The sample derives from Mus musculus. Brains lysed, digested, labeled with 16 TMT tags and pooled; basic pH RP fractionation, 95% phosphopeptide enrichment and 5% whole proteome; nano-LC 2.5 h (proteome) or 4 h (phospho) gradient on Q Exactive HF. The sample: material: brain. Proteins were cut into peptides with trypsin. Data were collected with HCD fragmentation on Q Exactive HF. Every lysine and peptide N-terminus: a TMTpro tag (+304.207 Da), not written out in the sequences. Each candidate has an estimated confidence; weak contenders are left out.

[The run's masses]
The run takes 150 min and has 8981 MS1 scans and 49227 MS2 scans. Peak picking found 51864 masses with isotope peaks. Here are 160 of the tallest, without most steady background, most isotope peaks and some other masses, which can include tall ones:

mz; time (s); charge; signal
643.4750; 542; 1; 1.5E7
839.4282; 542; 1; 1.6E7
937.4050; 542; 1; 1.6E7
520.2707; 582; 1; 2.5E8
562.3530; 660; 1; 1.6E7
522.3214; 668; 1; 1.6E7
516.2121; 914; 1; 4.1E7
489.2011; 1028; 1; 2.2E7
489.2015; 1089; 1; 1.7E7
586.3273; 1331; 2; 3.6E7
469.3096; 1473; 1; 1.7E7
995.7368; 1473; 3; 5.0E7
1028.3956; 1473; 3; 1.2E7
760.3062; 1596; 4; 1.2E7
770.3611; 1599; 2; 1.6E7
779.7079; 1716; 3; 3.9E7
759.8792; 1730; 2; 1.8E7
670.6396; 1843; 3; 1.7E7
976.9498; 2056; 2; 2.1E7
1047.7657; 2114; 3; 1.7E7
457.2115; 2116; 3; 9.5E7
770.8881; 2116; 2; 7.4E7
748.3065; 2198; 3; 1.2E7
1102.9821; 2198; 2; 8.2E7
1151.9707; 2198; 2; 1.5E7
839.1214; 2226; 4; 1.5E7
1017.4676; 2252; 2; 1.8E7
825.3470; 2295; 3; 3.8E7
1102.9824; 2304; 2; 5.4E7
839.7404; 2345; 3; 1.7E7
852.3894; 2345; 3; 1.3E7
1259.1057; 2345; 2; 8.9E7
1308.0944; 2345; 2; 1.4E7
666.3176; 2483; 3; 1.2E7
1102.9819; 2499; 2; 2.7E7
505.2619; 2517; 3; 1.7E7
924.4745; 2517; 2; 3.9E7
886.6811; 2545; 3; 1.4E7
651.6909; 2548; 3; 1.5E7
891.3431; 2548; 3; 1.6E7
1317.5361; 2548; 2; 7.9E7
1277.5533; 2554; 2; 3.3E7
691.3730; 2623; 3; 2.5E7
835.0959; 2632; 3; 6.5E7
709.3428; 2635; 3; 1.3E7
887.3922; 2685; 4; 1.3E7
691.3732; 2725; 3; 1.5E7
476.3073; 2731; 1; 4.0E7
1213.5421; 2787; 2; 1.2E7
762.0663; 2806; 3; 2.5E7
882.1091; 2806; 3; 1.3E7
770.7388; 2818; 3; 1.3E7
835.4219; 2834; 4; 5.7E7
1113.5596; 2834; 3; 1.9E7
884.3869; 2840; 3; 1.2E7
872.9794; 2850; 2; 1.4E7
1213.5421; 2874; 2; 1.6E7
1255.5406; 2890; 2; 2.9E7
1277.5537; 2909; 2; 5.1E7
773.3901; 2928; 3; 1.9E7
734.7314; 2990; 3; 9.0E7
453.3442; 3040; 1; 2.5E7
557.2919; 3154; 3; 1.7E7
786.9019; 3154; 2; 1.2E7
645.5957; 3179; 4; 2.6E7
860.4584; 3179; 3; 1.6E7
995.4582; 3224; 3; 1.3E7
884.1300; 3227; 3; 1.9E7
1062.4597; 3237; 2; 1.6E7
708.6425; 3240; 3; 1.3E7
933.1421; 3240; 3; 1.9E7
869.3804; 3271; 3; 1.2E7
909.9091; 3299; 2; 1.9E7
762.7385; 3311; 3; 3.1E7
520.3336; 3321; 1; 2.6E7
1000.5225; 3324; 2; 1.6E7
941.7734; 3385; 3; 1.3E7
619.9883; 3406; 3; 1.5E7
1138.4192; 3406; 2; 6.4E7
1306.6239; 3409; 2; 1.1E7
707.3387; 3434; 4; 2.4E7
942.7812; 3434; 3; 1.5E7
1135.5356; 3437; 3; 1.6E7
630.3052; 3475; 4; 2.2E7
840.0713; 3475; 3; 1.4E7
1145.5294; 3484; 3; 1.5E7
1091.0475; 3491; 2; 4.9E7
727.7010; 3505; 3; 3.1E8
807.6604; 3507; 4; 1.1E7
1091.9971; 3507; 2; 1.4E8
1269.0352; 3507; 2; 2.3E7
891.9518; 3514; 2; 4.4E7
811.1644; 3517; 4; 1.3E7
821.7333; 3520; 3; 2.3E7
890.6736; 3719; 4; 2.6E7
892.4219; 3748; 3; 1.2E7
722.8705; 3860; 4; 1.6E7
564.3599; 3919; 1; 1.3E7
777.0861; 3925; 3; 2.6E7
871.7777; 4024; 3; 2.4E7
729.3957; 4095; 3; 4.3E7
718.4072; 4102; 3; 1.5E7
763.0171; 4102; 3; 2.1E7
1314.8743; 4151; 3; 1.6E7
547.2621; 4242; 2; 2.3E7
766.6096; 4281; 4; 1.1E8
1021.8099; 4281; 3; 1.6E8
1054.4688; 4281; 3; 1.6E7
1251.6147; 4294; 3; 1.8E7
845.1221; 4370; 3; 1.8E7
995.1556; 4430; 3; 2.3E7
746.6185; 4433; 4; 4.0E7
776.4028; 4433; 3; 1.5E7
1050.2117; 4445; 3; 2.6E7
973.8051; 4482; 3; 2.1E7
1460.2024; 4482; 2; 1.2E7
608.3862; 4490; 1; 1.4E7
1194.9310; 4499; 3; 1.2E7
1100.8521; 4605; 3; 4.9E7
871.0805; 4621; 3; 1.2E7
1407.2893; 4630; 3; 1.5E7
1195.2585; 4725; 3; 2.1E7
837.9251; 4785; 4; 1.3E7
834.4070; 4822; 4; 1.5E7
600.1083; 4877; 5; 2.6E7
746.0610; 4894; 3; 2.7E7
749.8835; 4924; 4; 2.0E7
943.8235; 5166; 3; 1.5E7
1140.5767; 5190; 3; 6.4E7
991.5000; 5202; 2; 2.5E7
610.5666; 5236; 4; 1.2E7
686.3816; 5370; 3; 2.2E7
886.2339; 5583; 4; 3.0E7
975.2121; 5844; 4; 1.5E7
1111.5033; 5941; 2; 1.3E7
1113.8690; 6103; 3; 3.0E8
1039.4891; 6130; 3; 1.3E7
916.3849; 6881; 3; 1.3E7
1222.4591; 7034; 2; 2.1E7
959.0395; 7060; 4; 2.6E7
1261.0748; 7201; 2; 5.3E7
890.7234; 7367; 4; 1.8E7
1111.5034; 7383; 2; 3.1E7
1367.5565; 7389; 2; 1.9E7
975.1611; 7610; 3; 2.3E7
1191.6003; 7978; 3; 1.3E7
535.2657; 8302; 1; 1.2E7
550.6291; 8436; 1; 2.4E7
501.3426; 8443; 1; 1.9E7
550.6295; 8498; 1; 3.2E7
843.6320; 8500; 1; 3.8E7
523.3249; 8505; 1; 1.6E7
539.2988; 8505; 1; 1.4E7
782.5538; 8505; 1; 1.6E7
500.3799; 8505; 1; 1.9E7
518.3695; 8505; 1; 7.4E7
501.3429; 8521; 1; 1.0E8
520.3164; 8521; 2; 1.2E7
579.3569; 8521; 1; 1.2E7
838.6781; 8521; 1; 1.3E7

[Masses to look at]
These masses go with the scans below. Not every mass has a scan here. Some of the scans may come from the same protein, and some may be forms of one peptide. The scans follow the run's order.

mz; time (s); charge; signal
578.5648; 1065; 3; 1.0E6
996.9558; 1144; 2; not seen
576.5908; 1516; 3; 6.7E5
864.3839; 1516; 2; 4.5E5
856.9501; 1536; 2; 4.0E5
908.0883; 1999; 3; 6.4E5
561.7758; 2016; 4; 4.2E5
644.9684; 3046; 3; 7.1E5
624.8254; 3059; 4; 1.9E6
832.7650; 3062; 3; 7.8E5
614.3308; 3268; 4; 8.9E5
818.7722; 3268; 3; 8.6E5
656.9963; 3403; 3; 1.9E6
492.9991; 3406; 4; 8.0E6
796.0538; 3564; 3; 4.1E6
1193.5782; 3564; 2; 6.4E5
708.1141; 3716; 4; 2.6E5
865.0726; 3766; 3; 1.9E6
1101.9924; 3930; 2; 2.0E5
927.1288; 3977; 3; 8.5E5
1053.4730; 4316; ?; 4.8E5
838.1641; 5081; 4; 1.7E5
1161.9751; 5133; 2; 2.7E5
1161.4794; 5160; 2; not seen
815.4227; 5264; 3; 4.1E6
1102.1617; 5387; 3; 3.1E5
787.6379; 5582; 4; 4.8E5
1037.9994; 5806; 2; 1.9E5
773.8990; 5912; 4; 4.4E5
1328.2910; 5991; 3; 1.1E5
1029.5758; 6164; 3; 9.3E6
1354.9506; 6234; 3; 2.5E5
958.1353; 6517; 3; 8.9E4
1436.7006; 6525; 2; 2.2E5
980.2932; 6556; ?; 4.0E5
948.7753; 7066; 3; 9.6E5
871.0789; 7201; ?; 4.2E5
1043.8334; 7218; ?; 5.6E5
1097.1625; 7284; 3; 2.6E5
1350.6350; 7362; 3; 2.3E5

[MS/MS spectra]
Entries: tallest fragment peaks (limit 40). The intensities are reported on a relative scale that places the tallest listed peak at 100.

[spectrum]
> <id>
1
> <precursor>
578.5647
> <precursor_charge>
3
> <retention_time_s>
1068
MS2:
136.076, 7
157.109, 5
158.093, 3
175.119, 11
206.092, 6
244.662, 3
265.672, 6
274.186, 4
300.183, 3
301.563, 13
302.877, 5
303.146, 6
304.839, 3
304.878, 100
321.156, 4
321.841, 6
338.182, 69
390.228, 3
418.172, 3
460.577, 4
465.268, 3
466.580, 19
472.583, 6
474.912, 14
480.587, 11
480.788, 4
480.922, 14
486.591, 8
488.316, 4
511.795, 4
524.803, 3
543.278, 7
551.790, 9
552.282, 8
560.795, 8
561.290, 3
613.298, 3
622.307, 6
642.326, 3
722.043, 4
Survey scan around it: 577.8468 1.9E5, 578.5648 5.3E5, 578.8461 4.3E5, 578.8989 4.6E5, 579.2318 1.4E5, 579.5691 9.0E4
Labelled peaks: -
Candidates, best first: no confident match

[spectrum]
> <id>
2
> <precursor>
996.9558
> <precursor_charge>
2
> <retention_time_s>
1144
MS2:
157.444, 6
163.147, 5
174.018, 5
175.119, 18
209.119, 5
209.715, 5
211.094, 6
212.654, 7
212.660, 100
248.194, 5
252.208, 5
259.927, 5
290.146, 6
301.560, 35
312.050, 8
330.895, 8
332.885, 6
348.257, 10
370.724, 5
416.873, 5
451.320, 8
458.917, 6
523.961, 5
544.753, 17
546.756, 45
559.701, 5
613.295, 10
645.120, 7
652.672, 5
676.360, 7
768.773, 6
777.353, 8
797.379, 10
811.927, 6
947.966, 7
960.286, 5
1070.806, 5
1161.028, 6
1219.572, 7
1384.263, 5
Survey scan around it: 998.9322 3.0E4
Labelled peaks:
y1 175.119
y5 613.295
y7 797.379
y13-H3PO4 1219.572
b4 676.360
prec-H3PO4++ 947.966
y2 290.146
Candidates, best first:
* GGQEPAGAGS[Phospho]PSPPEDR: 0.85
Protein: Protocadherin 1 (Pcdh1, F7BJK1)

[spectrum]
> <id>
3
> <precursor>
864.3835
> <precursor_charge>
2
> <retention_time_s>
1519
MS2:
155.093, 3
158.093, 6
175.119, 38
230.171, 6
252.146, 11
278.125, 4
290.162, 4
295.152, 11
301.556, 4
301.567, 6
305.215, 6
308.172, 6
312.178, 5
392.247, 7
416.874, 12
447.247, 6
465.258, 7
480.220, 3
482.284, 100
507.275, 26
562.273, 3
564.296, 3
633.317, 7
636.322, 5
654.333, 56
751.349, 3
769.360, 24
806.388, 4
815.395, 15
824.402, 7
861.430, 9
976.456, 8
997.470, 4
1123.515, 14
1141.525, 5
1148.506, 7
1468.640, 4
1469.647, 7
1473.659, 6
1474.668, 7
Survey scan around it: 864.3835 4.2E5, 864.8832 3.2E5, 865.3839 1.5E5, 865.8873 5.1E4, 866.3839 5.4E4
Labelled peaks:
y4 482.284
y6 654.333
y1 175.119
b2 507.275
y7 769.360
prec-H3PO4++ 815.395
y11-H3PO4 1123.515
y2-NH3 295.152
b6-H3PO4 861.430
b7-H3PO4 976.456
b4-H3PO4 633.317
y4-NH3 465.258
b9-H3PO4 1148.506
b1 392.247
internal GIH 308.172
tag ion 305.215
y1-NH3 158.093
y2 312.178
y6-H2O 636.322
y9 997.470
b3 564.296
y7-H2O 751.349
Candidates, best first:
* SDGS[Phospho]LDDGDGIHR: 0.99
Protein: Serine incorporator 1 (Serinc1, Q9QZI8)

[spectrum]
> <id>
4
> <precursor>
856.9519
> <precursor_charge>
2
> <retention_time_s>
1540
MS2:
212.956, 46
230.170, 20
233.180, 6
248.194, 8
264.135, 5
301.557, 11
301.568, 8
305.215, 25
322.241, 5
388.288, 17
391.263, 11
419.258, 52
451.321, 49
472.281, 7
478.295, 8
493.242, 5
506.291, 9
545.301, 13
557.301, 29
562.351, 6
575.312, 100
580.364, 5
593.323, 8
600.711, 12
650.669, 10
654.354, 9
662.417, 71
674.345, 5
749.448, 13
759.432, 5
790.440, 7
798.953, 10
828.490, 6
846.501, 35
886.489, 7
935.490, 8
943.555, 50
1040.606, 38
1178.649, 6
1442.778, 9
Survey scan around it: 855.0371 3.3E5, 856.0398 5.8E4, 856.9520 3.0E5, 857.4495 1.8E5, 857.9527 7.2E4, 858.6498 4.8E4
Labelled peaks:
b3-H3PO4 575.312
y3 662.417
b1 419.258
y6 943.555
y1 451.321
y7 1040.606
y5 846.501
tag ion 305.215
y4 749.448
a1 391.263
b2 506.291
a2 478.295
y6++ 472.281
y5-H2O 828.490
internal PPSPN 493.242
Candidates, best first:
* NSS[Phospho]PPPSPNK: 0.99
Protein: Plasma membrane calcium-transporting ATPase 1 (Atp2b1, G5E829)

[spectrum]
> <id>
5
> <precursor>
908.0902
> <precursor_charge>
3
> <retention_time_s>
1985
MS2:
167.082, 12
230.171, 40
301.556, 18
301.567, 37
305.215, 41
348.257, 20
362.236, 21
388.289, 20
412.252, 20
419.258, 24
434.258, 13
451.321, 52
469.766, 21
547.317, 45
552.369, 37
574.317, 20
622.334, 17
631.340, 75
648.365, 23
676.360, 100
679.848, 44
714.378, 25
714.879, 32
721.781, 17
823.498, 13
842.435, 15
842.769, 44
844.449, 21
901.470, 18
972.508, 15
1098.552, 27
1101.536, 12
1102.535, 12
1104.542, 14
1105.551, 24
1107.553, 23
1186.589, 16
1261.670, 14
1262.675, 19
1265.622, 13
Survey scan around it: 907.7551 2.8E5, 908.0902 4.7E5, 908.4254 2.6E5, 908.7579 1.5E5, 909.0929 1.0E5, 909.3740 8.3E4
Labelled peaks:
b4 676.360
y8++ 631.340
y1 451.321
b3 547.317
tag ion 305.215
y2 552.369
y10-H3PO4++ 13C 714.879
b10-H3PO4 1098.552
y10-H3PO4++ 714.378
b2 419.258
a4 648.365
b6 844.449
y5++ 469.766
b1 362.236
y4++ 412.252
y8 13C 1262.675
b7 901.470
y8-H2O++ 622.334
b8 972.508
y8 1261.670
y4 823.498
Candidates, best first:
* GGQEPAGAGS[Phospho]PS[Phospho]PPEDRN[Deamidated]TK isolated at M+1: 0.90
Protein: Protocadherin 1 (Pcdh1, F7BJK1)

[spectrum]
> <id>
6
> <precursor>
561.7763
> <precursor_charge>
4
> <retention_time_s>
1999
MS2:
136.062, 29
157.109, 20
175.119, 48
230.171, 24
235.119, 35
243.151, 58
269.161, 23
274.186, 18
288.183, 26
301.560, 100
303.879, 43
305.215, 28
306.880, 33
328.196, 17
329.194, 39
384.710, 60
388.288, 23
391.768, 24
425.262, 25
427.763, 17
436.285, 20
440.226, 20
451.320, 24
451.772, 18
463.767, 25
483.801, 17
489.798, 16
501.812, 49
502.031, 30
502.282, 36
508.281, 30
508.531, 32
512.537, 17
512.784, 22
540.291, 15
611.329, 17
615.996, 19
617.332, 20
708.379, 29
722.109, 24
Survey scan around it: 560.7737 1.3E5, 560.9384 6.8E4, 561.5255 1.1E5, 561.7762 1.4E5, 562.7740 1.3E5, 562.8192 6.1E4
Labelled peaks:
y7++ 384.710
y4++ 243.151
y1 175.119
y3 329.194
tag ion 305.215
b2++ 288.183
y8-H2O++ 440.226
y1-H2O 157.109
b3-NH3++ 328.196
b5-H3PO4++ 427.763
Candidates, best first:
* NRPLS[Phospho]ARS[Phospho]EPADRPGR isolated at M+1: 0.80
Protein: Microtubule-associated protein 1S (Map1s, Q8C052), if the peptide is right

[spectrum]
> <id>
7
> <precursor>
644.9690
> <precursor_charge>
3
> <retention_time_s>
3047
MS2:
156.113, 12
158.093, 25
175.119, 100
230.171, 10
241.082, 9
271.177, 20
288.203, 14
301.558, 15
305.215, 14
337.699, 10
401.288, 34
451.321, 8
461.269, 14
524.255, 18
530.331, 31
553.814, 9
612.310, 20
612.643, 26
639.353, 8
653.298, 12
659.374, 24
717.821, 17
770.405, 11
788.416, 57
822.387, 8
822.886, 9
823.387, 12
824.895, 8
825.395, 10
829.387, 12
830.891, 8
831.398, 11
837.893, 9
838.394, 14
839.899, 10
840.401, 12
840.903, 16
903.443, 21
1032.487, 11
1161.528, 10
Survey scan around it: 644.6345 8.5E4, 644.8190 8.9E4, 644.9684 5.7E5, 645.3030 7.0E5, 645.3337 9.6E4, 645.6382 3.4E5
Labelled peaks:
y1 175.119
y6 788.416
y3 401.288
y4 530.331
prec-H3PO4+++ 13C 612.643
y1-NH3 158.093
y5 659.374
y7 903.443
y2-NH3 271.177
prec-H3PO4+++ 612.310
b7-H3PO4++ 524.255
b10-H3PO4++ 717.821
y2 288.203
b2-H3PO4 461.269
tag ion 305.215
b9-H3PO4++ 653.298
y8 1032.487
y6-H2O 770.405
y9 1161.528
b4-H3PO4++ 337.699
Candidates, best first:
* S[Phospho]SGREEDEEELLR: 0.65
* SS[Phospho]GREEDEEELLR: 0.35
Too few site-determining ions to place the modification firmly.
Protein: Actin-binding LIM protein 1 (Ablim1, Q8K4G5)

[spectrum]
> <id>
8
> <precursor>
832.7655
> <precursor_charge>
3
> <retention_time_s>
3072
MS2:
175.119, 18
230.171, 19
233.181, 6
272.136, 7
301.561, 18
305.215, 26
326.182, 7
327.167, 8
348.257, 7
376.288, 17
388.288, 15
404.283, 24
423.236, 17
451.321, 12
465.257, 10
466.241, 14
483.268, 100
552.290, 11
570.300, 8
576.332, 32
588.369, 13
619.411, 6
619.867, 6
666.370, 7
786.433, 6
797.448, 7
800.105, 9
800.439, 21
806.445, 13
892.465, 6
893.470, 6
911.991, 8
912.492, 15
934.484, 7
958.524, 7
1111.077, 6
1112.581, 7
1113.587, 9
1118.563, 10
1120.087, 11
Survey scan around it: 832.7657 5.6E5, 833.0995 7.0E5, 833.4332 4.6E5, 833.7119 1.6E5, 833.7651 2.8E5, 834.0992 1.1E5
Labelled peaks:
y4 483.268
b3 576.332
tag ion 305.215
b1 404.283
prec-H3PO4+++ 13C 800.439
y1 175.119
a1 376.288
y13-H3PO4++ 13C 912.492
y4-NH3 466.241
y5-H3PO4 552.290
y4-H2O 465.257
prec-H3PO4+++ 800.105
y13-H3PO4++ 911.991
y2-NH3 272.136
y8-H3PO4 934.484
b12-H3PO4++ 958.524
b6++ 619.867
Candidates, best first:
* VGDTEKPEPERS[Phospho]PPNR: 0.90
Protein: Splicing factor C9orf78 homolog (Q3TQI7)

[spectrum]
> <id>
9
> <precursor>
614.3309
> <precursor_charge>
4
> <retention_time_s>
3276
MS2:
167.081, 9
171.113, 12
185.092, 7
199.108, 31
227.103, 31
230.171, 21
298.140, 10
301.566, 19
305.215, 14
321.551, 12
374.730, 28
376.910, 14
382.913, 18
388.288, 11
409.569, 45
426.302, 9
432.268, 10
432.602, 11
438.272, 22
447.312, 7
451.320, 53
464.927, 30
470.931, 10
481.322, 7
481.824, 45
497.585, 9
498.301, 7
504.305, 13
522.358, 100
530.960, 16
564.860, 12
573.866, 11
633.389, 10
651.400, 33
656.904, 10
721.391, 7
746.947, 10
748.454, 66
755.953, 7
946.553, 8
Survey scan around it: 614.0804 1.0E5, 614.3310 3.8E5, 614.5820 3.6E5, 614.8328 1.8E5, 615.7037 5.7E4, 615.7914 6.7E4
Labelled peaks:
y2 522.358
y4 748.454
y1 451.320
b3-H3PO4++ 481.824
y3 651.400
internal PT 199.108
internal PE 227.103
y4++ 374.730
tag ion 305.215
internal PT-CO 171.113
b5-H3PO4++ 573.866
y3-H2O 633.389
internal PEA 298.140
internal PS-H2O 167.081
y6 946.553
internal PS 185.092
b2++ 447.312
Candidates, best first:
* KRS[Phospho]PSPS[Phospho]PTPEAK: 0.85
* KRSPS[Phospho]PS[Phospho]PTPEAK: 0.05
Too few site-determining ions to place the modification firmly.
Protein: SWI/SNF complex subunit SMARCC2 (Smarcc2, Q6PDG5)

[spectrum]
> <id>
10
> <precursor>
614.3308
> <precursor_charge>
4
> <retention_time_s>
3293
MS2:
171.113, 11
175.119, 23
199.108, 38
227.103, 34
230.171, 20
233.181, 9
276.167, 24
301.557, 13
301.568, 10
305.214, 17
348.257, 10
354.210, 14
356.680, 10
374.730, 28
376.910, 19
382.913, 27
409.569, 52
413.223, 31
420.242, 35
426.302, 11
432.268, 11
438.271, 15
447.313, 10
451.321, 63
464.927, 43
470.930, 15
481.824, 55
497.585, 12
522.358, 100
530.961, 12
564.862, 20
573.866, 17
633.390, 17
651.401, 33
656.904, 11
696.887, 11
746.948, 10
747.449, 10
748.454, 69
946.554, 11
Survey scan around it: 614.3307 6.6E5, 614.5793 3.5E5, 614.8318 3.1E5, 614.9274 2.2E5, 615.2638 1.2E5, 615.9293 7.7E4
The same precursor as scan 9 and at about the same time. The peaks in common include that scan's b2++, y1, y2, y3, y4, y4++ and y6.
Labelled peaks:
y2 522.358
y4 748.454
y1 451.321
b3-H3PO4++ 481.824
internal PT 199.108
internal PE 227.103
y3 651.401
y4++ 374.730
tag ion 305.214
y3-H2O 633.390
b5-H3PO4++ 573.866
b3+++ 354.210
y6 946.554
internal PT-CO 171.113
b2++ 447.313
Candidates, best first:
* KRS[Phospho]PSPS[Phospho]PTPEAK: 0.85
* KRSPS[Phospho]PS[Phospho]PTPEAK: 0.05
Too few site-determining ions to place the modification firmly.
Protein: SWI/SNF complex subunit SMARCC2 (Smarcc2, Q6PDG5)

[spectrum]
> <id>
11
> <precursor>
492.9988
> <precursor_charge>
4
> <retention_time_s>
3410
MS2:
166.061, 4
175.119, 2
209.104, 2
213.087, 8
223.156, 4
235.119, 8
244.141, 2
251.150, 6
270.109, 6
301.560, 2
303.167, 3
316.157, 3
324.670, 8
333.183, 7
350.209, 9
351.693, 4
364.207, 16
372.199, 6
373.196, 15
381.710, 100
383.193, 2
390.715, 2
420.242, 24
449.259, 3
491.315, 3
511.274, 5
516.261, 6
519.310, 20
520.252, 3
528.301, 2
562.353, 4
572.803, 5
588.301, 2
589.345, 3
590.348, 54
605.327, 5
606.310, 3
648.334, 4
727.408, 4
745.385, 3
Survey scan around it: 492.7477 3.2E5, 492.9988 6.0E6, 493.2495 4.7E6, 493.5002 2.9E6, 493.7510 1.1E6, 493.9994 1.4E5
Labelled peaks:
y6-H3PO4++ 381.710
b3 590.348
b1 420.242
b2 519.310
b4++ 364.207
internal PH 235.119
internal PD 213.087
y5-H3PO4++ 333.183
y9-H3PO4++ 516.261
internal GPD 270.109
internal HL 251.150
y3-H3PO4 372.199
y10-H3PO4++ 572.803
a3 562.353
internal HL-CO 223.156
b4 727.408
a2 491.315
b6++ 449.259
y4-H3PO4 528.301
internal AH 209.104
y1 175.119
internal LGPD 383.193
y2-H3PO4 244.141
Candidates, best first:
* DVAHLGPDPHRQS[Phospho]R: 0.99
Protein: Dihydropyrimidinase-related protein 2 (Dpysl2, A0AAQ4VMY7)

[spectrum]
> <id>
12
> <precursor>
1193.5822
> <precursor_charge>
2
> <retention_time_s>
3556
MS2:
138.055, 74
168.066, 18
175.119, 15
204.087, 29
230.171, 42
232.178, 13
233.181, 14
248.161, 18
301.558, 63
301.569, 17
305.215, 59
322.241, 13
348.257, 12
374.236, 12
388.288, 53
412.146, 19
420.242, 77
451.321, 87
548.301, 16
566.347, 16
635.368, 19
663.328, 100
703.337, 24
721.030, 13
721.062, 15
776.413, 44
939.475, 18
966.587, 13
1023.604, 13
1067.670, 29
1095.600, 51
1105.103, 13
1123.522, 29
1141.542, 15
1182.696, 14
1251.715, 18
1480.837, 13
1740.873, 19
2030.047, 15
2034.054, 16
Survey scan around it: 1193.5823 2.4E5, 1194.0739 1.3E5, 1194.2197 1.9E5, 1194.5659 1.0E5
Labelled peaks:
b3 663.328
y1 451.321
b1 420.242
tag ion 305.215
b4 776.413
y4-H3PO4 1067.670
b7-H3PO4 1123.522
y9-H3PO4 1740.873
y3-H3PO4 635.368
b5 939.475
b2 548.301
y2 566.347
y5-H3PO4 1182.696
Candidates, best first:
* DQDLYS[Phospho]DKS[Phospho]DK: 0.90
Protein: Oxysterol-binding protein-related protein 8 (Osbpl8, B9EJ86)

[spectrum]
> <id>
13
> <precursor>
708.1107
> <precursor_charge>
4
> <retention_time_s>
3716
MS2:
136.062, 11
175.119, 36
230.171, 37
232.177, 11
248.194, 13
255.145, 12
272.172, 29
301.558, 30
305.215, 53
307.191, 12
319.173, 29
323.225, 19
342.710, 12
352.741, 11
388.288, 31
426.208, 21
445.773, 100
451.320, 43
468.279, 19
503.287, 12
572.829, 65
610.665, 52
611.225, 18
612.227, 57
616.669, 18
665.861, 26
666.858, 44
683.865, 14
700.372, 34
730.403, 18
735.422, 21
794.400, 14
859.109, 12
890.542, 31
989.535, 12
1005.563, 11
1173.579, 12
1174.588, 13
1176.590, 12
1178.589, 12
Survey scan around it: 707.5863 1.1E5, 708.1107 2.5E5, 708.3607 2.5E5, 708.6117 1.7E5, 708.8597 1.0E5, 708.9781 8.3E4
Labelled peaks:
y5++ 445.773
b4++ 572.829
tag ion 305.215
y9++ 666.858
y1 175.119
b7-H3PO4++ 700.372
y5 890.542
y2 272.172
b6++ 665.861
b1 468.279
y12-H3PO4++ 794.400
y6++ 503.287
y2-NH3 255.145
y6 1005.563
y3++ 352.741
Candidates, best first:
* YKEDADS[Phospho]PTEDGEKPR: 0.99
Protein: E3 ubiquitin-protein ligase MGRN1 (Mgrn1, Q9D074)

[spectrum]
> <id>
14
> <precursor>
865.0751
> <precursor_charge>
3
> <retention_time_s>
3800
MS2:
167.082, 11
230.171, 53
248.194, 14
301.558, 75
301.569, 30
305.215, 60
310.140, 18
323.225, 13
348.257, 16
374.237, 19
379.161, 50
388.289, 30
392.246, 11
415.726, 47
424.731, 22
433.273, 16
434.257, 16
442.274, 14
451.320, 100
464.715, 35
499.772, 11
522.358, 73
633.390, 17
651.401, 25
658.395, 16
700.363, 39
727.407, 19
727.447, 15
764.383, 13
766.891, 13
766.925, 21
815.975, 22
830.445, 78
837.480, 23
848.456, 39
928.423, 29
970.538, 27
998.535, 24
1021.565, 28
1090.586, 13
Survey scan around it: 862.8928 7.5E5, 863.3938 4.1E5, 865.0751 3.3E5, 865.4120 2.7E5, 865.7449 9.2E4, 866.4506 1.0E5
Labelled peaks:
y1 451.320
b5-H3PO4 830.445
y2 522.358
tag ion 305.215
b5-H3PO4++ 415.726
y10-H3PO4++ 700.363
b5++ 464.715
b5 928.423
y6 1021.565
y3 651.401
b7-H3PO4 998.535
y4 837.480
internal PPD 310.140
y3-H2O 633.390
b1 433.273
b3-H3PO4 658.395
y7-H3PO4 1090.586
b7-H3PO4++ 499.772
Candidates, best first:
* QRS[Phospho]GDPAPPDS[Phospho]PSWEAK: 0.98
Protein: Splicing factor, arginine/serine-rich 19 (Scaf1, Q5U4C3)

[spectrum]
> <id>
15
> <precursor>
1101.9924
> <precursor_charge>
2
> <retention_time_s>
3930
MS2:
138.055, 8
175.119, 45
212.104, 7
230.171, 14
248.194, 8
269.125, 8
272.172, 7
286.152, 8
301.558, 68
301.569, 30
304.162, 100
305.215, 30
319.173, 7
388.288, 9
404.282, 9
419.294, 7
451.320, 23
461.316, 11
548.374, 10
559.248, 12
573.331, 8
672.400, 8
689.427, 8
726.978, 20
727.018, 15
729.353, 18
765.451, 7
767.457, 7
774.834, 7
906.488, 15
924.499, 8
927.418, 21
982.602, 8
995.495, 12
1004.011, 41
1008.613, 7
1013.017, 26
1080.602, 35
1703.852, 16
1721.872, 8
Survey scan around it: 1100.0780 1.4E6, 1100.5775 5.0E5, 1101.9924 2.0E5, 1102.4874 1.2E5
Labelled peaks:
y2 304.162
y1 175.119
b6 1080.602
tag ion 305.215
y7-H3PO4 729.353
y5-H3PO4 559.248
b1 461.316
b2-NH3 573.331
b3-NH3 672.400
y2-H2O 286.152
b3 689.427
Candidates, best first:
* REVLYDS[Phospho]EGLS[Phospho]ADER: 0.95
Protein: Splicing factor, arginine/serine-rich 19 (Scaf1, Q5U4C3)

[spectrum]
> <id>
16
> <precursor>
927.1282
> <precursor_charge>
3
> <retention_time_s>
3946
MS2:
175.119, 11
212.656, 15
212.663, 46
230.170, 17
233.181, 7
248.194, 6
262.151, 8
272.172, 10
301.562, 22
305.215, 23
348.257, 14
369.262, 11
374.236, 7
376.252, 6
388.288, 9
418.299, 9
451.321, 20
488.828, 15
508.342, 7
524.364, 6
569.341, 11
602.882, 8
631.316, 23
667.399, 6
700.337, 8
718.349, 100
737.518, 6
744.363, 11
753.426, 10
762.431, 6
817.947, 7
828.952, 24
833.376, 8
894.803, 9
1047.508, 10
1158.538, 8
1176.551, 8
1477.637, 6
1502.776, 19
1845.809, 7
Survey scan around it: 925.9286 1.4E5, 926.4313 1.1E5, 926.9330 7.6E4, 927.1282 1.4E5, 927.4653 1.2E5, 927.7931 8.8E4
Labelled peaks:
y7 718.349
y6 631.316
tag ion 305.215
b4-H3PO4++ 488.828
y1 175.119
b1++ 369.262
y10 1047.508
b9-H3PO4++ 753.426
y11 1176.551
y2 262.151
y11-H2O 1158.538
b6-H3PO4++ 602.882
y7-H2O 700.337
y8 833.376
b10-H3PO4++ 817.947
y18-H3PO4 1845.809
b1 737.518
y14 1477.637
b7-H3PO4++ 667.399
Candidates, best first:
* KVAS[Phospho]VEEGDETLDSPGSQSR: 0.99
Protein: 1-phosphatidylinositol 4,5-bisphosphate phosphodiesterase eta-2 (Plch2, A2AP18)

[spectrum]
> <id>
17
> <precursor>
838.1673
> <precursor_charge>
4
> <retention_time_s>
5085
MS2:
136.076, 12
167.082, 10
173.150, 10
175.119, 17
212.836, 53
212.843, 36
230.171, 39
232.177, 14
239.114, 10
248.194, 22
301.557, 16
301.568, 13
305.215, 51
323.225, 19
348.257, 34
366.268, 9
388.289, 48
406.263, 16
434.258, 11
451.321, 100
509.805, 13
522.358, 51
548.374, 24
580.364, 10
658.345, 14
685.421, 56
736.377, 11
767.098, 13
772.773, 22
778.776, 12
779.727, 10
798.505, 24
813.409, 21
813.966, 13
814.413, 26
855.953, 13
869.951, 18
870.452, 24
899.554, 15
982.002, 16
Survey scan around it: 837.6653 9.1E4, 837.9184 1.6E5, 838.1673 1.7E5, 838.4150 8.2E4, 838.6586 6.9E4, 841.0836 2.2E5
Labelled peaks:
y1 451.321
y3 685.421
tag ion 305.215
y2 522.358
b14-H3PO4++ 13C 870.452
y4 798.505
b13-H3PO4++ 813.409
b14-H3PO4++ 869.951
b1 406.263
y5 899.554
y6-H2O++ 509.805
imm Y 136.076
Candidates, best first:
* TS[Phospho]SESIYSRPGSSIPGS[Phospho]PGHTIYAK isolated at M+2: 0.25
* TSS[Phospho]ESIYSRPGSSIPGS[Phospho]PGHTIYAK isolated at M+2: 0.25
* TSSESIYSRPGSS[Phospho]IPGS[Phospho]PGHTIYAK isolated at M+2: 0.10
* TSSESIYSRPGS[Phospho]SIPGS[Phospho]PGHTIYAK isolated at M+2: 0.05
Too few site-determining ions to place the modification firmly.
Protein: Actin-binding LIM protein 1 (Ablim1, Q8K4G5), if the peptide is right

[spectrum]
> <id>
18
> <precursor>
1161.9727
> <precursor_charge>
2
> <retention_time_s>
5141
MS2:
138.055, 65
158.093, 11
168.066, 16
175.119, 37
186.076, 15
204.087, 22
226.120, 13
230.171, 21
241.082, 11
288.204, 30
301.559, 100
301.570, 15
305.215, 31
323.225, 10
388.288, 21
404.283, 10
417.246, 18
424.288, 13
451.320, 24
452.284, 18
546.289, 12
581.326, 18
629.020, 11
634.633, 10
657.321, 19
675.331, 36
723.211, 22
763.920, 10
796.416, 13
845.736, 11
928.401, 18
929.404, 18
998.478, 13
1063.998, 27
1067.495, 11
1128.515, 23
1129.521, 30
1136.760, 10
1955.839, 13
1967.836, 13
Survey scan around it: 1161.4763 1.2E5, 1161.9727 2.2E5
Labelled peaks:
y1 175.119
y5 675.331
tag ion 305.215
y2 288.204
y5-H2O 657.321
y3 417.246
b1 452.284
b2 581.326
b6 998.478
b4 796.416
a1 424.288
y4 546.289
b7-H3PO4 1067.495
y1-NH3 158.093
Candidates, best first:
* FEQSSDS[Phospho]IS[Phospho]SDEEELR isolated at M+1: 0.55
* FEQSSDS[Phospho]ISS[Phospho]DEEELR isolated at M+1: 0.30
* FEQSSDSIS[Phospho]S[Phospho]DEEELR isolated at M+1: 0.10
Too few site-determining ions to place the modification firmly.
Protein: RUN domain-containing protein 3B (Rundc3b, Q6PDC0)

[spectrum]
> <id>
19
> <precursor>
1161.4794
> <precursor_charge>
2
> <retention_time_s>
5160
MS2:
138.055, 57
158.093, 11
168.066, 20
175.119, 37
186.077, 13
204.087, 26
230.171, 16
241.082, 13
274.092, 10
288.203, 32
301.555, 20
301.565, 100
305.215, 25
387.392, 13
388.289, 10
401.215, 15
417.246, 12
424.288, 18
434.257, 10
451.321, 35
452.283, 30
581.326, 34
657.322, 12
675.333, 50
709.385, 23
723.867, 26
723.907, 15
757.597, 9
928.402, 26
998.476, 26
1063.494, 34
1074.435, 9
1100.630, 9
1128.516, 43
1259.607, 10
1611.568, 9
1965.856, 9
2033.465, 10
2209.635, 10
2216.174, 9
Labelled peaks:
y5 675.333
y1 175.119
b2 581.326
y2 288.203
b1 452.283
b6 998.476
tag ion 305.215
b3 709.385
a1 424.288
y5-H2O 657.322
y3 417.246
y1-NH3 158.093
Candidates, best first:
* FEQSSDS[Phospho]IS[Phospho]SDEEELR: 0.45
* FEQSSDS[Phospho]ISS[Phospho]DEEELR: 0.30
* FEQSSDSIS[Phospho]S[Phospho]DEEELR: 0.15
Too few site-determining ions to place the modification firmly.
Protein: RUN domain-containing protein 3B (Rundc3b, Q6PDC0)

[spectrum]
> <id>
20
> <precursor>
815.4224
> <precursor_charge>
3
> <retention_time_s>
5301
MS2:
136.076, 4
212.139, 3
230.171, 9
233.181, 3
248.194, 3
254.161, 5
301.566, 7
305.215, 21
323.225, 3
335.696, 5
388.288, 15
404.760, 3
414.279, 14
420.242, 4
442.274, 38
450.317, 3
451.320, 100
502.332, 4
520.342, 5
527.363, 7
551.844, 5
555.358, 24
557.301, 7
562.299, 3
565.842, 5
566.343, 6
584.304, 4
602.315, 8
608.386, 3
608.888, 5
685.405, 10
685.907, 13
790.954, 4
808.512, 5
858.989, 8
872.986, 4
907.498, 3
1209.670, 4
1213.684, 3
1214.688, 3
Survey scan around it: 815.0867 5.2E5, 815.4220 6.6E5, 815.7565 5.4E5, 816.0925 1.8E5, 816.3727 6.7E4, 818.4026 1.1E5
Labelled peaks:
tag ion 305.215
b10++ 858.989
b2 557.301
b3++ 335.696
b1 420.242
imm Y 136.076
b11-H2O++ 907.498
Candidates, best first:
* DHLVVSDVKDDDGGTYT: 0.55
Protein: Neuronal cell adhesion molecule (Nrcam, Q810U4), if the peptide is right

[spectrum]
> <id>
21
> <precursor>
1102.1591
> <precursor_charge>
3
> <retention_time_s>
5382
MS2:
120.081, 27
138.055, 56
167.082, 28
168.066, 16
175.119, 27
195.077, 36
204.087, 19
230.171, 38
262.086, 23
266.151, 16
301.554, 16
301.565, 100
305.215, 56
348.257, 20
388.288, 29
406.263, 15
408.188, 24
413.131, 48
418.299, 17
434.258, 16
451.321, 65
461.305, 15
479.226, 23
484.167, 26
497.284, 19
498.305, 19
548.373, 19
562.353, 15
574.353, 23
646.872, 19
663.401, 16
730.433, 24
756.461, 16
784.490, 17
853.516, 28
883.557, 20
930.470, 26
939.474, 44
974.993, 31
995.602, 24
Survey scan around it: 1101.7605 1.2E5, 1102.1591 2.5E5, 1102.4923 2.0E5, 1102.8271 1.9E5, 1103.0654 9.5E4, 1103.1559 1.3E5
Labelled peaks:
tag ion 305.215
b12-H3PO4++ 939.474
b13-H3PO4++ 974.993
imm F 120.081
y9-CH4SO 930.470
b3 995.602
b6++ 646.872
b3++ 498.305
b1 434.258
a1 406.263
Candidates, best first:
* EKEPAEGNES[Phospho]SEAPS[Phospho]PVNAM[Oxidation]NSFV: 0.20
* EKEPAEGNESS[Phospho]EAPS[Phospho]PVNAM[Oxidation]NSFV: 0.20
* EKEPAEGNES[Phospho]SEAPSPVNAM[Oxidation]NS[Phospho]FV: 0.10
* EKEPAEGNESS[Phospho]EAPSPVNAM[Oxidation]NS[Phospho]FV: 0.10
Too few site-determining ions to place the modification firmly.
Protein: Neuronal cell adhesion molecule (Nrcam, Q810U4), if the peptide is right

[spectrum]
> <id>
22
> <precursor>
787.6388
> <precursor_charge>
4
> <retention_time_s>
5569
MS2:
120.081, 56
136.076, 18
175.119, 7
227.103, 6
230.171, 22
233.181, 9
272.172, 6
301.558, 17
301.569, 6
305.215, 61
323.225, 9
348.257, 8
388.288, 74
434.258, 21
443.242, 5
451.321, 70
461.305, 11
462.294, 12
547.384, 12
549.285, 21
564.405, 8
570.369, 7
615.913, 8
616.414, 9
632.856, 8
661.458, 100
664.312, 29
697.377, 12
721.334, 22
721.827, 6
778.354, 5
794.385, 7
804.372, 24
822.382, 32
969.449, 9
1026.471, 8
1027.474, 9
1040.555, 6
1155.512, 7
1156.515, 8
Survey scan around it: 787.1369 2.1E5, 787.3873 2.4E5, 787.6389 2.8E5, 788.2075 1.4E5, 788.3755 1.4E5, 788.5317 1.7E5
Labelled peaks:
y3 661.458
y1 451.321
tag ion 305.215
imm F 120.081
b5 822.382
b3 664.312
b5-H2O 804.372
b4 721.334
b2 549.285
b1 434.258
imm Y 136.076
y4++ 547.384
b6 969.449
y5++ 13C 616.414
b7 13C 1027.474
b7 1026.471
y2 564.405
b8 13C 1156.515
y5++ 615.913
a5 794.385
b8 1155.512
internal HK 570.369
Candidates, best first:
* EDDGTFGEYS[Phospho]DAEDHKPLK isolated at M+2: 0.75
* EDDGTFGEY[Phospho]SDAEDHKPLK isolated at M+2: 0.20
Too few site-determining ions to place the modification firmly.
Protein: Neuronal cell adhesion molecule (Nrcam, Q810U4)

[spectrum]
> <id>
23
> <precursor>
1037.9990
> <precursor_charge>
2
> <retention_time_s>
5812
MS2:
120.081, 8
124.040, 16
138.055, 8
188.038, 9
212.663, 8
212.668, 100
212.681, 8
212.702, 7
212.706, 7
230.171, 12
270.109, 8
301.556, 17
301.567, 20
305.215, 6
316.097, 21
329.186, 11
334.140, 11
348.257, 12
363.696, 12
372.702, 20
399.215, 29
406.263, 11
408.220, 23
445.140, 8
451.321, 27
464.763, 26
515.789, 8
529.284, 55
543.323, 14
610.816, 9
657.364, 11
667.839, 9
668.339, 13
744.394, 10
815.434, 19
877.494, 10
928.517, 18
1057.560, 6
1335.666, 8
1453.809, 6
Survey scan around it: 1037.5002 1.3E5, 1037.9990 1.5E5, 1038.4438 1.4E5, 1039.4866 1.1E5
Labelled peaks:
b7++ 529.284
b5 815.434
b6 928.517
b2 543.323
b9++ 13C 668.339
internal FEG 334.140
b3 657.364
b1 406.263
b4 744.394
b9++ 667.839
b8++ 610.816
imm F 120.081
tag ion 305.215
b7 1057.560
Candidates, best first:
* THNSALEYNIFEGM[Oxidation]E: 0.90
Protein: Dihydropyrimidinase-related protein 2 (Dpysl2, A0AAQ4VMY7)

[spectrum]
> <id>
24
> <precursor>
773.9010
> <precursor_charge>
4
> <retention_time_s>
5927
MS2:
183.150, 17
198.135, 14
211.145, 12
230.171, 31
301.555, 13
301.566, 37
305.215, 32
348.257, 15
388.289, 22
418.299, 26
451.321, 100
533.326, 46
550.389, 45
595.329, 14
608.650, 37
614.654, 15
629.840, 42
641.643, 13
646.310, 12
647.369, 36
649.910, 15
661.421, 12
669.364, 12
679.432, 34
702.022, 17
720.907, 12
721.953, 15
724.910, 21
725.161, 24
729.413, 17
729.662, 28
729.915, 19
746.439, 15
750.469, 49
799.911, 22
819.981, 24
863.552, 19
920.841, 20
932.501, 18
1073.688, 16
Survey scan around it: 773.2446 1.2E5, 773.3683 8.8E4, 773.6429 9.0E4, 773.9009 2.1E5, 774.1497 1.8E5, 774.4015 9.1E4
Labelled peaks:
y1 451.321
y4 750.469
b2 533.326
y2 550.389
b9-H3PO4++ 629.840
b3 647.369
y3 679.432
tag ion 305.215
b1 418.299
y12-H3PO4++ 819.981
b12-H3PO4++ 799.911
y5 863.552
b6 932.501
internal PI-CO 183.150
b4-NH3 729.413
y7 1073.688
y9-H3PO4++ 649.910
b4 746.439
b8++ 595.329
internal PI 211.145
y3-H2O 661.421
Candidates, best first:
* LDNVGETRS[Phospho]PQDRS[Phospho]PILAEVK: 0.99
Protein: Voltage-gated delayed rectifier potassium channel KCNH1 (Kcnh1, Q60603)

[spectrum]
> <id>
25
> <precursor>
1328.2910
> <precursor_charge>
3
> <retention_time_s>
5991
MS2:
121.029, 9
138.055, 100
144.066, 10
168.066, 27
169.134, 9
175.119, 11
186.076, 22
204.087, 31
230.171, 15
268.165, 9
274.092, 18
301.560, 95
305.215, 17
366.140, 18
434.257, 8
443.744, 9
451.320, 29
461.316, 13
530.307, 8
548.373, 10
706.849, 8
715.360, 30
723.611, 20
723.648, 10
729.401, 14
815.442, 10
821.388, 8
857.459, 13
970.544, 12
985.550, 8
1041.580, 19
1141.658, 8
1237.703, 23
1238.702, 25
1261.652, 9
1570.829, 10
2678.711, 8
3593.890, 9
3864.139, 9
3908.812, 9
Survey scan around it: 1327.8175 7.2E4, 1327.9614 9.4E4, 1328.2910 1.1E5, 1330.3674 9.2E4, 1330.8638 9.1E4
Labelled peaks:
b12-H3PO4++ 715.360
y11 13C 1238.702
y11 1237.703
y9 1041.580
tag ion 305.215
y6 729.401
b1 461.316
y7 857.459
y8 970.544
y1 175.119
b5-H3PO4 815.442
internal PVA 268.165
b6-H3PO4++ 443.744
b7-H3PO4 985.550
y4 530.307
Candidates, best first:
* RGNNS[Phospho]AVGSNADLTIEEDEEEEPVALQQAQQVR isolated at M+2: 0.90
Protein: Caveolae-associated protein 2 (Cavin2, Q63918)

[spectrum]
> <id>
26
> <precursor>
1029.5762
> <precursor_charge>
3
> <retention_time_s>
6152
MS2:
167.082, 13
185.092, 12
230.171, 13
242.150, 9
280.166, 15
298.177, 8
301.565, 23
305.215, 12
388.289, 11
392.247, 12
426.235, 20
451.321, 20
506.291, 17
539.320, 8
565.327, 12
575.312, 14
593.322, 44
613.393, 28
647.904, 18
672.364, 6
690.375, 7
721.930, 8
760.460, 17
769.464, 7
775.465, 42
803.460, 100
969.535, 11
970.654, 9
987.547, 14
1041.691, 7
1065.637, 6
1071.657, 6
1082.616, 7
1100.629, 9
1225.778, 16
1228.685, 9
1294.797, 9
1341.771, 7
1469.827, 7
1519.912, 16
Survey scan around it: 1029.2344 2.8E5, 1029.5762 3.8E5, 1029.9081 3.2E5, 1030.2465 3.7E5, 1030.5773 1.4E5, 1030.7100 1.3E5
Labelled peaks:
b5 803.460
b3 593.322
a5 775.465
y6++ 613.393
y1 451.321
internal PSIQ 426.235
y7-H3PO4++ 647.904
y9-H3PO4++ 760.460
b2 506.291
y9-H3PO4 1519.912
y6 1225.778
internal SPL-H2O 280.166
b3-H2O 575.312
b7 987.547
internal SP-H2O 167.082
tag ion 305.215
internal SP 185.092
a3 565.327
b1 392.247
b7-H2O 969.535
y7-H3PO4 1294.797
y3 970.654
b8 1100.629
internal IQ 242.150
b9 1228.685
internal PSIQL 539.320
internal SPL 298.177
y4 1041.691
b8-H2O 1082.616
b4 690.375
b11 1469.827
b10 1341.771
b4-H2O 672.364
Candidates, best first:
* SNSPLPSIQLQPQS[Phospho]PSASKK: 0.99
Protein: Protocadherin 1 (Pcdh1, F7BJK1)

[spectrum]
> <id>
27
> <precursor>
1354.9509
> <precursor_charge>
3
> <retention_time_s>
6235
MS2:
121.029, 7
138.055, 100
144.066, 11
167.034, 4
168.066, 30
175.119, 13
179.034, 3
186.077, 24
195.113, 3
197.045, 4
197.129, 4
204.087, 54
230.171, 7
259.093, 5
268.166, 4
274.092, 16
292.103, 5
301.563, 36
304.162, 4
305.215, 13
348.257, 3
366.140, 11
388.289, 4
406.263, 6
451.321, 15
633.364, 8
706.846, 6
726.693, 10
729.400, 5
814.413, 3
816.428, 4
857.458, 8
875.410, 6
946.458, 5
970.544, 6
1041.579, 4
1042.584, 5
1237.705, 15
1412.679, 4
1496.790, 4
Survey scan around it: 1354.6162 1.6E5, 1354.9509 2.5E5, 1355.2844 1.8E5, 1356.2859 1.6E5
Labelled peaks:
y11 1237.705
y1 175.119
tag ion 305.215
y7 857.458
b3 633.364
y8 970.544
y6 729.400
y9 13C 1042.584
y9 1041.579
b5-H3PO4 816.428
Candidates, best first:
* RGN[Deamidated]NS[Phospho]AVGSNADLT[Phospho]IEEDEEEEPVALQQAQQVR isolated at M+1: 0.80
* RGNN[Deamidated]S[Phospho]AVGSNADLT[Phospho]IEEDEEEEPVALQQAQQVR isolated at M+1: 0.05
Protein: Caveolae-associated protein 2 (Cavin2, Q63918)

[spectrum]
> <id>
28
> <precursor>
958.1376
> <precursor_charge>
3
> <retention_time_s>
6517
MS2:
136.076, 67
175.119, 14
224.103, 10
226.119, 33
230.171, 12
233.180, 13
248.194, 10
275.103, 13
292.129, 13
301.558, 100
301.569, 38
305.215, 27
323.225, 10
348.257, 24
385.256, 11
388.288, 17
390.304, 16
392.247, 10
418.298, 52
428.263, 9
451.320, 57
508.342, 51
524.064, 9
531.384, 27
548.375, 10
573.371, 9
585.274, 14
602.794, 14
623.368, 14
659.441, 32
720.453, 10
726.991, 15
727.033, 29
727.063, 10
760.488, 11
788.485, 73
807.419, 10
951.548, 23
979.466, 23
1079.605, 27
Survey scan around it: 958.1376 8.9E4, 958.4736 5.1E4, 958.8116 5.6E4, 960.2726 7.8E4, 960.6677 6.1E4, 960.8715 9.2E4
Labelled peaks:
b4 788.485
imm Y 136.076
y1 451.320
b1 418.298
y2 508.342
internal PQ 226.119
b3 659.441
tag ion 305.215
b2 531.384
b6 1079.605
b5 951.548
y7-H3PO4 979.466
a1 390.304
y9-H3PO4++ 602.794
y3 623.368
internal YQ 292.129
a4 760.488
y5-H3PO4 807.419
Candidates, best first:
* ILQEYQVQYTPQGDS[Phospho]DDGK: 0.99
Protein: Glutaminase kidney isoform, mitochondrial (Gls, D3Z7P3)

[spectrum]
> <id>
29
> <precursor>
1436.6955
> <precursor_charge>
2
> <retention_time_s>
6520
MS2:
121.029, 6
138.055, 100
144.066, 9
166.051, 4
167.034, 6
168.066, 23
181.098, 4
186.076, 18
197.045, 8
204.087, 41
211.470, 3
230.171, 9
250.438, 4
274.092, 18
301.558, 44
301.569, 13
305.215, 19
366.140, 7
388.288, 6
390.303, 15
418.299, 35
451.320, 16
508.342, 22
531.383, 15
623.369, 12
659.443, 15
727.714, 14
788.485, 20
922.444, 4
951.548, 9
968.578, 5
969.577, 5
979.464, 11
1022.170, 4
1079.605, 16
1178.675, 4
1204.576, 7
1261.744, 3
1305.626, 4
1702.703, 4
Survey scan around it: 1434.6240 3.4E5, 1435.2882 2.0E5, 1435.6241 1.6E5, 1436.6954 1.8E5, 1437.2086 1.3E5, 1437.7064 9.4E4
The same neutral mass as scan 28, at another charge and at about the same time. The peaks in common include scan 28's b2, b3, b4, b5, b6, y1, y2 and y3.
Labelled peaks:
b1 418.299
y2 508.342
b4 788.485
tag ion 305.215
b6 1079.605
y1 451.320
b3 659.443
b2 531.383
a1 390.303
y3 623.369
y7-H3PO4 979.464
b5 951.548
y9-H3PO4 1204.576
b7 1178.675
y6-H3PO4 922.444
y10-H3PO4 1305.626
Candidates, best first:
* ILQEYQVQYTPQGDS[Phospho]DDGK: 0.99
Protein: Glutaminase kidney isoform, mitochondrial (Gls, D3Z7P3)

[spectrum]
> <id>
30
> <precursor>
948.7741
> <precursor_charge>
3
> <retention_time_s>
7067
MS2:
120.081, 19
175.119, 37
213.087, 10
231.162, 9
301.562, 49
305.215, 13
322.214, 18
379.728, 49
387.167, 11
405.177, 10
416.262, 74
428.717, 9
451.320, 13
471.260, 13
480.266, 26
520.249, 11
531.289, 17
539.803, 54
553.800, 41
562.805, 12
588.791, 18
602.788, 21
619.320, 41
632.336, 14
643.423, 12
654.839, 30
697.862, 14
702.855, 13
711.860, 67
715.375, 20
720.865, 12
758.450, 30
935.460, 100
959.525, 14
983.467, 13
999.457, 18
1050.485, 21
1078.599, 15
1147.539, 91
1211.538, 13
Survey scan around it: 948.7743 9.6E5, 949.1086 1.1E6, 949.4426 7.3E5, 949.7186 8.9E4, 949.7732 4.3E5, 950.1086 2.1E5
Labelled peaks:
b9 1147.539
y1 175.119
imm F 120.081
tag ion 305.215
Candidates, best first:
* GSGEPAEQSHFMEDGT[Phospho]ARQRLR isolated at M+1: 0.25

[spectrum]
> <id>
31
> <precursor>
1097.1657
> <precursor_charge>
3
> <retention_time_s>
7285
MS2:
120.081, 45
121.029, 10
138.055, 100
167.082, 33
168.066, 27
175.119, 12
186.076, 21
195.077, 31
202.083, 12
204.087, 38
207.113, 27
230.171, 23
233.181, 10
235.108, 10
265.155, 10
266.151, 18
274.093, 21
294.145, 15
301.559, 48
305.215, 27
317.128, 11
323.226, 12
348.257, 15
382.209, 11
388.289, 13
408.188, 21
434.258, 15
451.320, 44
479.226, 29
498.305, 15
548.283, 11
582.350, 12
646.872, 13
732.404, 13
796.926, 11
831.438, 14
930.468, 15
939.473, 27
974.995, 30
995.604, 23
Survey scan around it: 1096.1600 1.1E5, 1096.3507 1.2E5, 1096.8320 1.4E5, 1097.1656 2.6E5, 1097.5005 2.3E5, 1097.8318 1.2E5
Labelled peaks:
imm F 120.081
b13-H3PO4++ 974.995
tag ion 305.215
b12-H3PO4++ 939.473
b3 995.604
b1 434.258
b3++ 498.305
b10-H3PO4++ 831.438
b6++ 646.872
b8++ 732.404
b5++ 582.350
internal NAM 317.128
b9++ 796.926
internal PVNA 382.209
y2 265.155
Candidates, best first:
* EKEPAEGNES[Phospho]SEAPS[Phospho]PVNAMNSFV isolated at M+1: 0.55
* EKEPAEGNES[Phospho]SEAPSPVNAMNS[Phospho]FV isolated at M+1: 0.20
* EKEPAEGNESS[Phospho]EAPS[Phospho]PVNAMNSFV isolated at M+1: 0.10
Too few site-determining ions to place the modification firmly.
Protein: Neuronal cell adhesion molecule (Nrcam, Q810U4)

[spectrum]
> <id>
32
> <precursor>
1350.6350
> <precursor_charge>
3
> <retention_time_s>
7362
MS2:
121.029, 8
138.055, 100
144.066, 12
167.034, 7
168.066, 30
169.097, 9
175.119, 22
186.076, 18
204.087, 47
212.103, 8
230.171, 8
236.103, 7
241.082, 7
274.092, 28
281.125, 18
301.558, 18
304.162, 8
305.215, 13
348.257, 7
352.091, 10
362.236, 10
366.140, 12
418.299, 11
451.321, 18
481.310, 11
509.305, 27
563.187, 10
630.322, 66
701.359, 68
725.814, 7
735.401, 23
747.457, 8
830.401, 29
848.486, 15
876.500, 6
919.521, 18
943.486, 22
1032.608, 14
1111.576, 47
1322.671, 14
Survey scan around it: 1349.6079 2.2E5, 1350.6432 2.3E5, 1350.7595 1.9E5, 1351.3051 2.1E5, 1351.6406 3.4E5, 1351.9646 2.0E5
Labelled peaks:
y6 701.359
y5 630.322
y10 1111.576
y7 830.401
b2 509.305
b4 735.401
y1 175.119
y8 943.486
b6 919.521
b5 848.486
b7 1032.608
y12 1322.671
tag ion 305.215
a2 481.310
b1 362.236
internal PSS[Phospho]PN 563.187
internal PSS[Phospho] 352.091
internal AP 169.097
internal PN 212.103
y2 304.162
Candidates, best first:
* GFPELALGTQDAGSEGAADDVAPSS[Phospho]PNPALEAPTQER: 0.55
* GFPELALGTQDAGSEGAADDVAPS[Phospho]SPNPALEAPTQER: 0.10
* GFPELALGT[Phospho]QDAGSEGAADDVAPSSPNPALEAPTQER: 0.10
* GFPELALGTQDAGS[Phospho]EGAADDVAPSSPNPALEAPTQER: 0.10
Too few site-determining ions to place the modification firmly.
Protein: 1-phosphatidylinositol 4,5-bisphosphate phosphodiesterase eta-2 (Plch2, A2AP18)

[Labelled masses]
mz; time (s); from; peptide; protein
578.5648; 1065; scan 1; unknown; -
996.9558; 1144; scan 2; GGQEPAGAGS[Phospho]PSPPEDR; Pcdh1
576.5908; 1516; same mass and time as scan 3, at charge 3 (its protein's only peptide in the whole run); SDGS[Phospho]LDDGDGIHR; Serinc1 (rests on one peptide)
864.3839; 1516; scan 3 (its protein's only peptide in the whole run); SDGS[Phospho]LDDGDGIHR; Serinc1 (rests on one peptide)
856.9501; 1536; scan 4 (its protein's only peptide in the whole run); NSS[Phospho]PPPSPNK; Atp2b1 (rests on one peptide)
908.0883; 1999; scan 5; GGQEPAGAGS[Phospho]PS[Phospho]PPEDRN[Deamidated]TK isolated at M+1; Pcdh1
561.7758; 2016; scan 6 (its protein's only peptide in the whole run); NRPLS[Phospho]ARS[Phospho]EPADRPGR isolated at M+1 (uncertain); Map1s, if the peptide is right (rests on one peptide)
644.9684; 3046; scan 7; S[Phospho]SGREEDEEELLR (site uncertain); Ablim1
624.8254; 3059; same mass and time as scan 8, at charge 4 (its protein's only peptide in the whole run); VGDTEKPEPERS[Phospho]PPNR; Splicing factor C9orf78 homolog (Q3TQI7) (rests on one peptide)
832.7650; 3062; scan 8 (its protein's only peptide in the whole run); VGDTEKPEPERS[Phospho]PPNR; Splicing factor C9orf78 homolog (Q3TQI7) (rests on one peptide)
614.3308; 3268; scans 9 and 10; KRS[Phospho]PSPS[Phospho]PTPEAK (site uncertain); Smarcc2
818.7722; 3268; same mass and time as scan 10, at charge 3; KRS[Phospho]PSPS[Phospho]PTPEAK (site uncertain); Smarcc2
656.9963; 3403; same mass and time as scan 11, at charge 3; DVAHLGPDPHRQS[Phospho]R; Dpysl2
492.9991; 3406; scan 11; DVAHLGPDPHRQS[Phospho]R; Dpysl2
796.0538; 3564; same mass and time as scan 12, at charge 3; DQDLYS[Phospho]DKS[Phospho]DK; Osbpl8
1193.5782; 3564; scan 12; DQDLYS[Phospho]DKS[Phospho]DK; Osbpl8
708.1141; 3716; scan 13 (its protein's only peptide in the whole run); YKEDADS[Phospho]PTEDGEKPR; Mgrn1 (rests on one peptide)
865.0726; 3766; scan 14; QRS[Phospho]GDPAPPDS[Phospho]PSWEAK; Scaf1
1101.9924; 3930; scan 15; REVLYDS[Phospho]EGLS[Phospho]ADER; Scaf1
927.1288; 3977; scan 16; KVAS[Phospho]VEEGDETLDSPGSQSR; Plch2
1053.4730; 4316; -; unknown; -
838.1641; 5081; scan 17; TS[Phospho]SESIYSRPGSSIPGS[Phospho]PGHTIYAK isolated at M+2 (only a guess); Ablim1, if the peptide is right
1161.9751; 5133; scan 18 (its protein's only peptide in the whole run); FEQSSDS[Phospho]IS[Phospho]SDEEELR isolated at M+1 (site uncertain); Rundc3b (rests on one peptide)
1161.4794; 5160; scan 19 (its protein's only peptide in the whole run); FEQSSDS[Phospho]IS[Phospho]SDEEELR (site uncertain); Rundc3b (rests on one peptide)
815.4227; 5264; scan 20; DHLVVSDVKDDDGGTYT (uncertain); Nrcam, if the peptide is right
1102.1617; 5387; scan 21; EKEPAEGNES[Phospho]SEAPS[Phospho]PVNAM[Oxidation]NSFV (only a guess); Nrcam, if the peptide is right
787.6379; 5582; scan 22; EDDGTFGEYS[Phospho]DAEDHKPLK isolated at M+2 (site uncertain); Nrcam
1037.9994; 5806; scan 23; THNSALEYNIFEGM[Oxidation]E; Dpysl2
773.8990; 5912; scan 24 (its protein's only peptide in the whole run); LDNVGETRS[Phospho]PQDRS[Phospho]PILAEVK; Kcnh1 (rests on one peptide)
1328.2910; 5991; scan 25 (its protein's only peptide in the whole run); RGNNS[Phospho]AVGSNADLTIEEDEEEEPVALQQAQQVR isolated at M+2; Cavin2 (rests on one peptide)
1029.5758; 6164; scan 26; SNSPLPSIQLQPQS[Phospho]PSASKK; Pcdh1
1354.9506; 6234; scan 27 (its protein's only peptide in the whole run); RGN[Deamidated]NS[Phospho]AVGSNADLT[Phospho]IEEDEEEEPVALQQAQQVR isolated at M+1 (uncertain); Cavin2 (rests on one peptide)
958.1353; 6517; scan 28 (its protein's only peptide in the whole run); ILQEYQVQYTPQGDS[Phospho]DDGK; Gls (rests on one peptide)
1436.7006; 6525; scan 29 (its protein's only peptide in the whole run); ILQEYQVQYTPQGDS[Phospho]DDGK; Gls (rests on one peptide)
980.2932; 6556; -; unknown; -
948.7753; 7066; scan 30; GSGEPAEQSHFMEDGT[Phospho]ARQRLR isolated at M+1 (only a guess); -
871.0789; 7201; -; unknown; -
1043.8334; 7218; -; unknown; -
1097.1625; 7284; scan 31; EKEPAEGNES[Phospho]SEAPS[Phospho]PVNAMNSFV isolated at M+1 (site uncertain); Nrcam
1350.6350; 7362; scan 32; GFPELALGTQDAGSEGAADDVAPSS[Phospho]PNPALEAPTQER (site uncertain); Plch2

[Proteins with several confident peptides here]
- Scans 2, 5 and 26: 3 peptides of Protocadherin 1 (Pcdh1, F7BJK1). These scans cover residues 810-829 and 1001-1020 of its 1077 residues.
- Scans 11 and 23: 2 peptides of Dihydropyrimidinase-related protein 2 (Dpysl2, A0AAQ4VMY7). These scans cover residues 70-83 and 525-539 of its 673 residues.
- Scans 14 and 15: 2 peptides of Splicing factor, arginine/serine-rich 19 (Scaf1, Q5U4C3). These scans cover residues 508-524 and 685-699 of its 1256 residues.
- Scans 16 and 32: 2 peptides of 1-phosphatidylinositol 4,5-bisphosphate phosphodiesterase eta-2 (Plch2, A2AP18). These scans cover residues 673-692 and 1024-1060 of its 1501 residues.
- Scans 22 and 31: 2 peptides of Neuronal cell adhesion molecule (Nrcam, Q810U4). These scans cover residues 1169-1187 and 1233-1256 of its 1256 residues. Scans 20 and 21 may belong here too.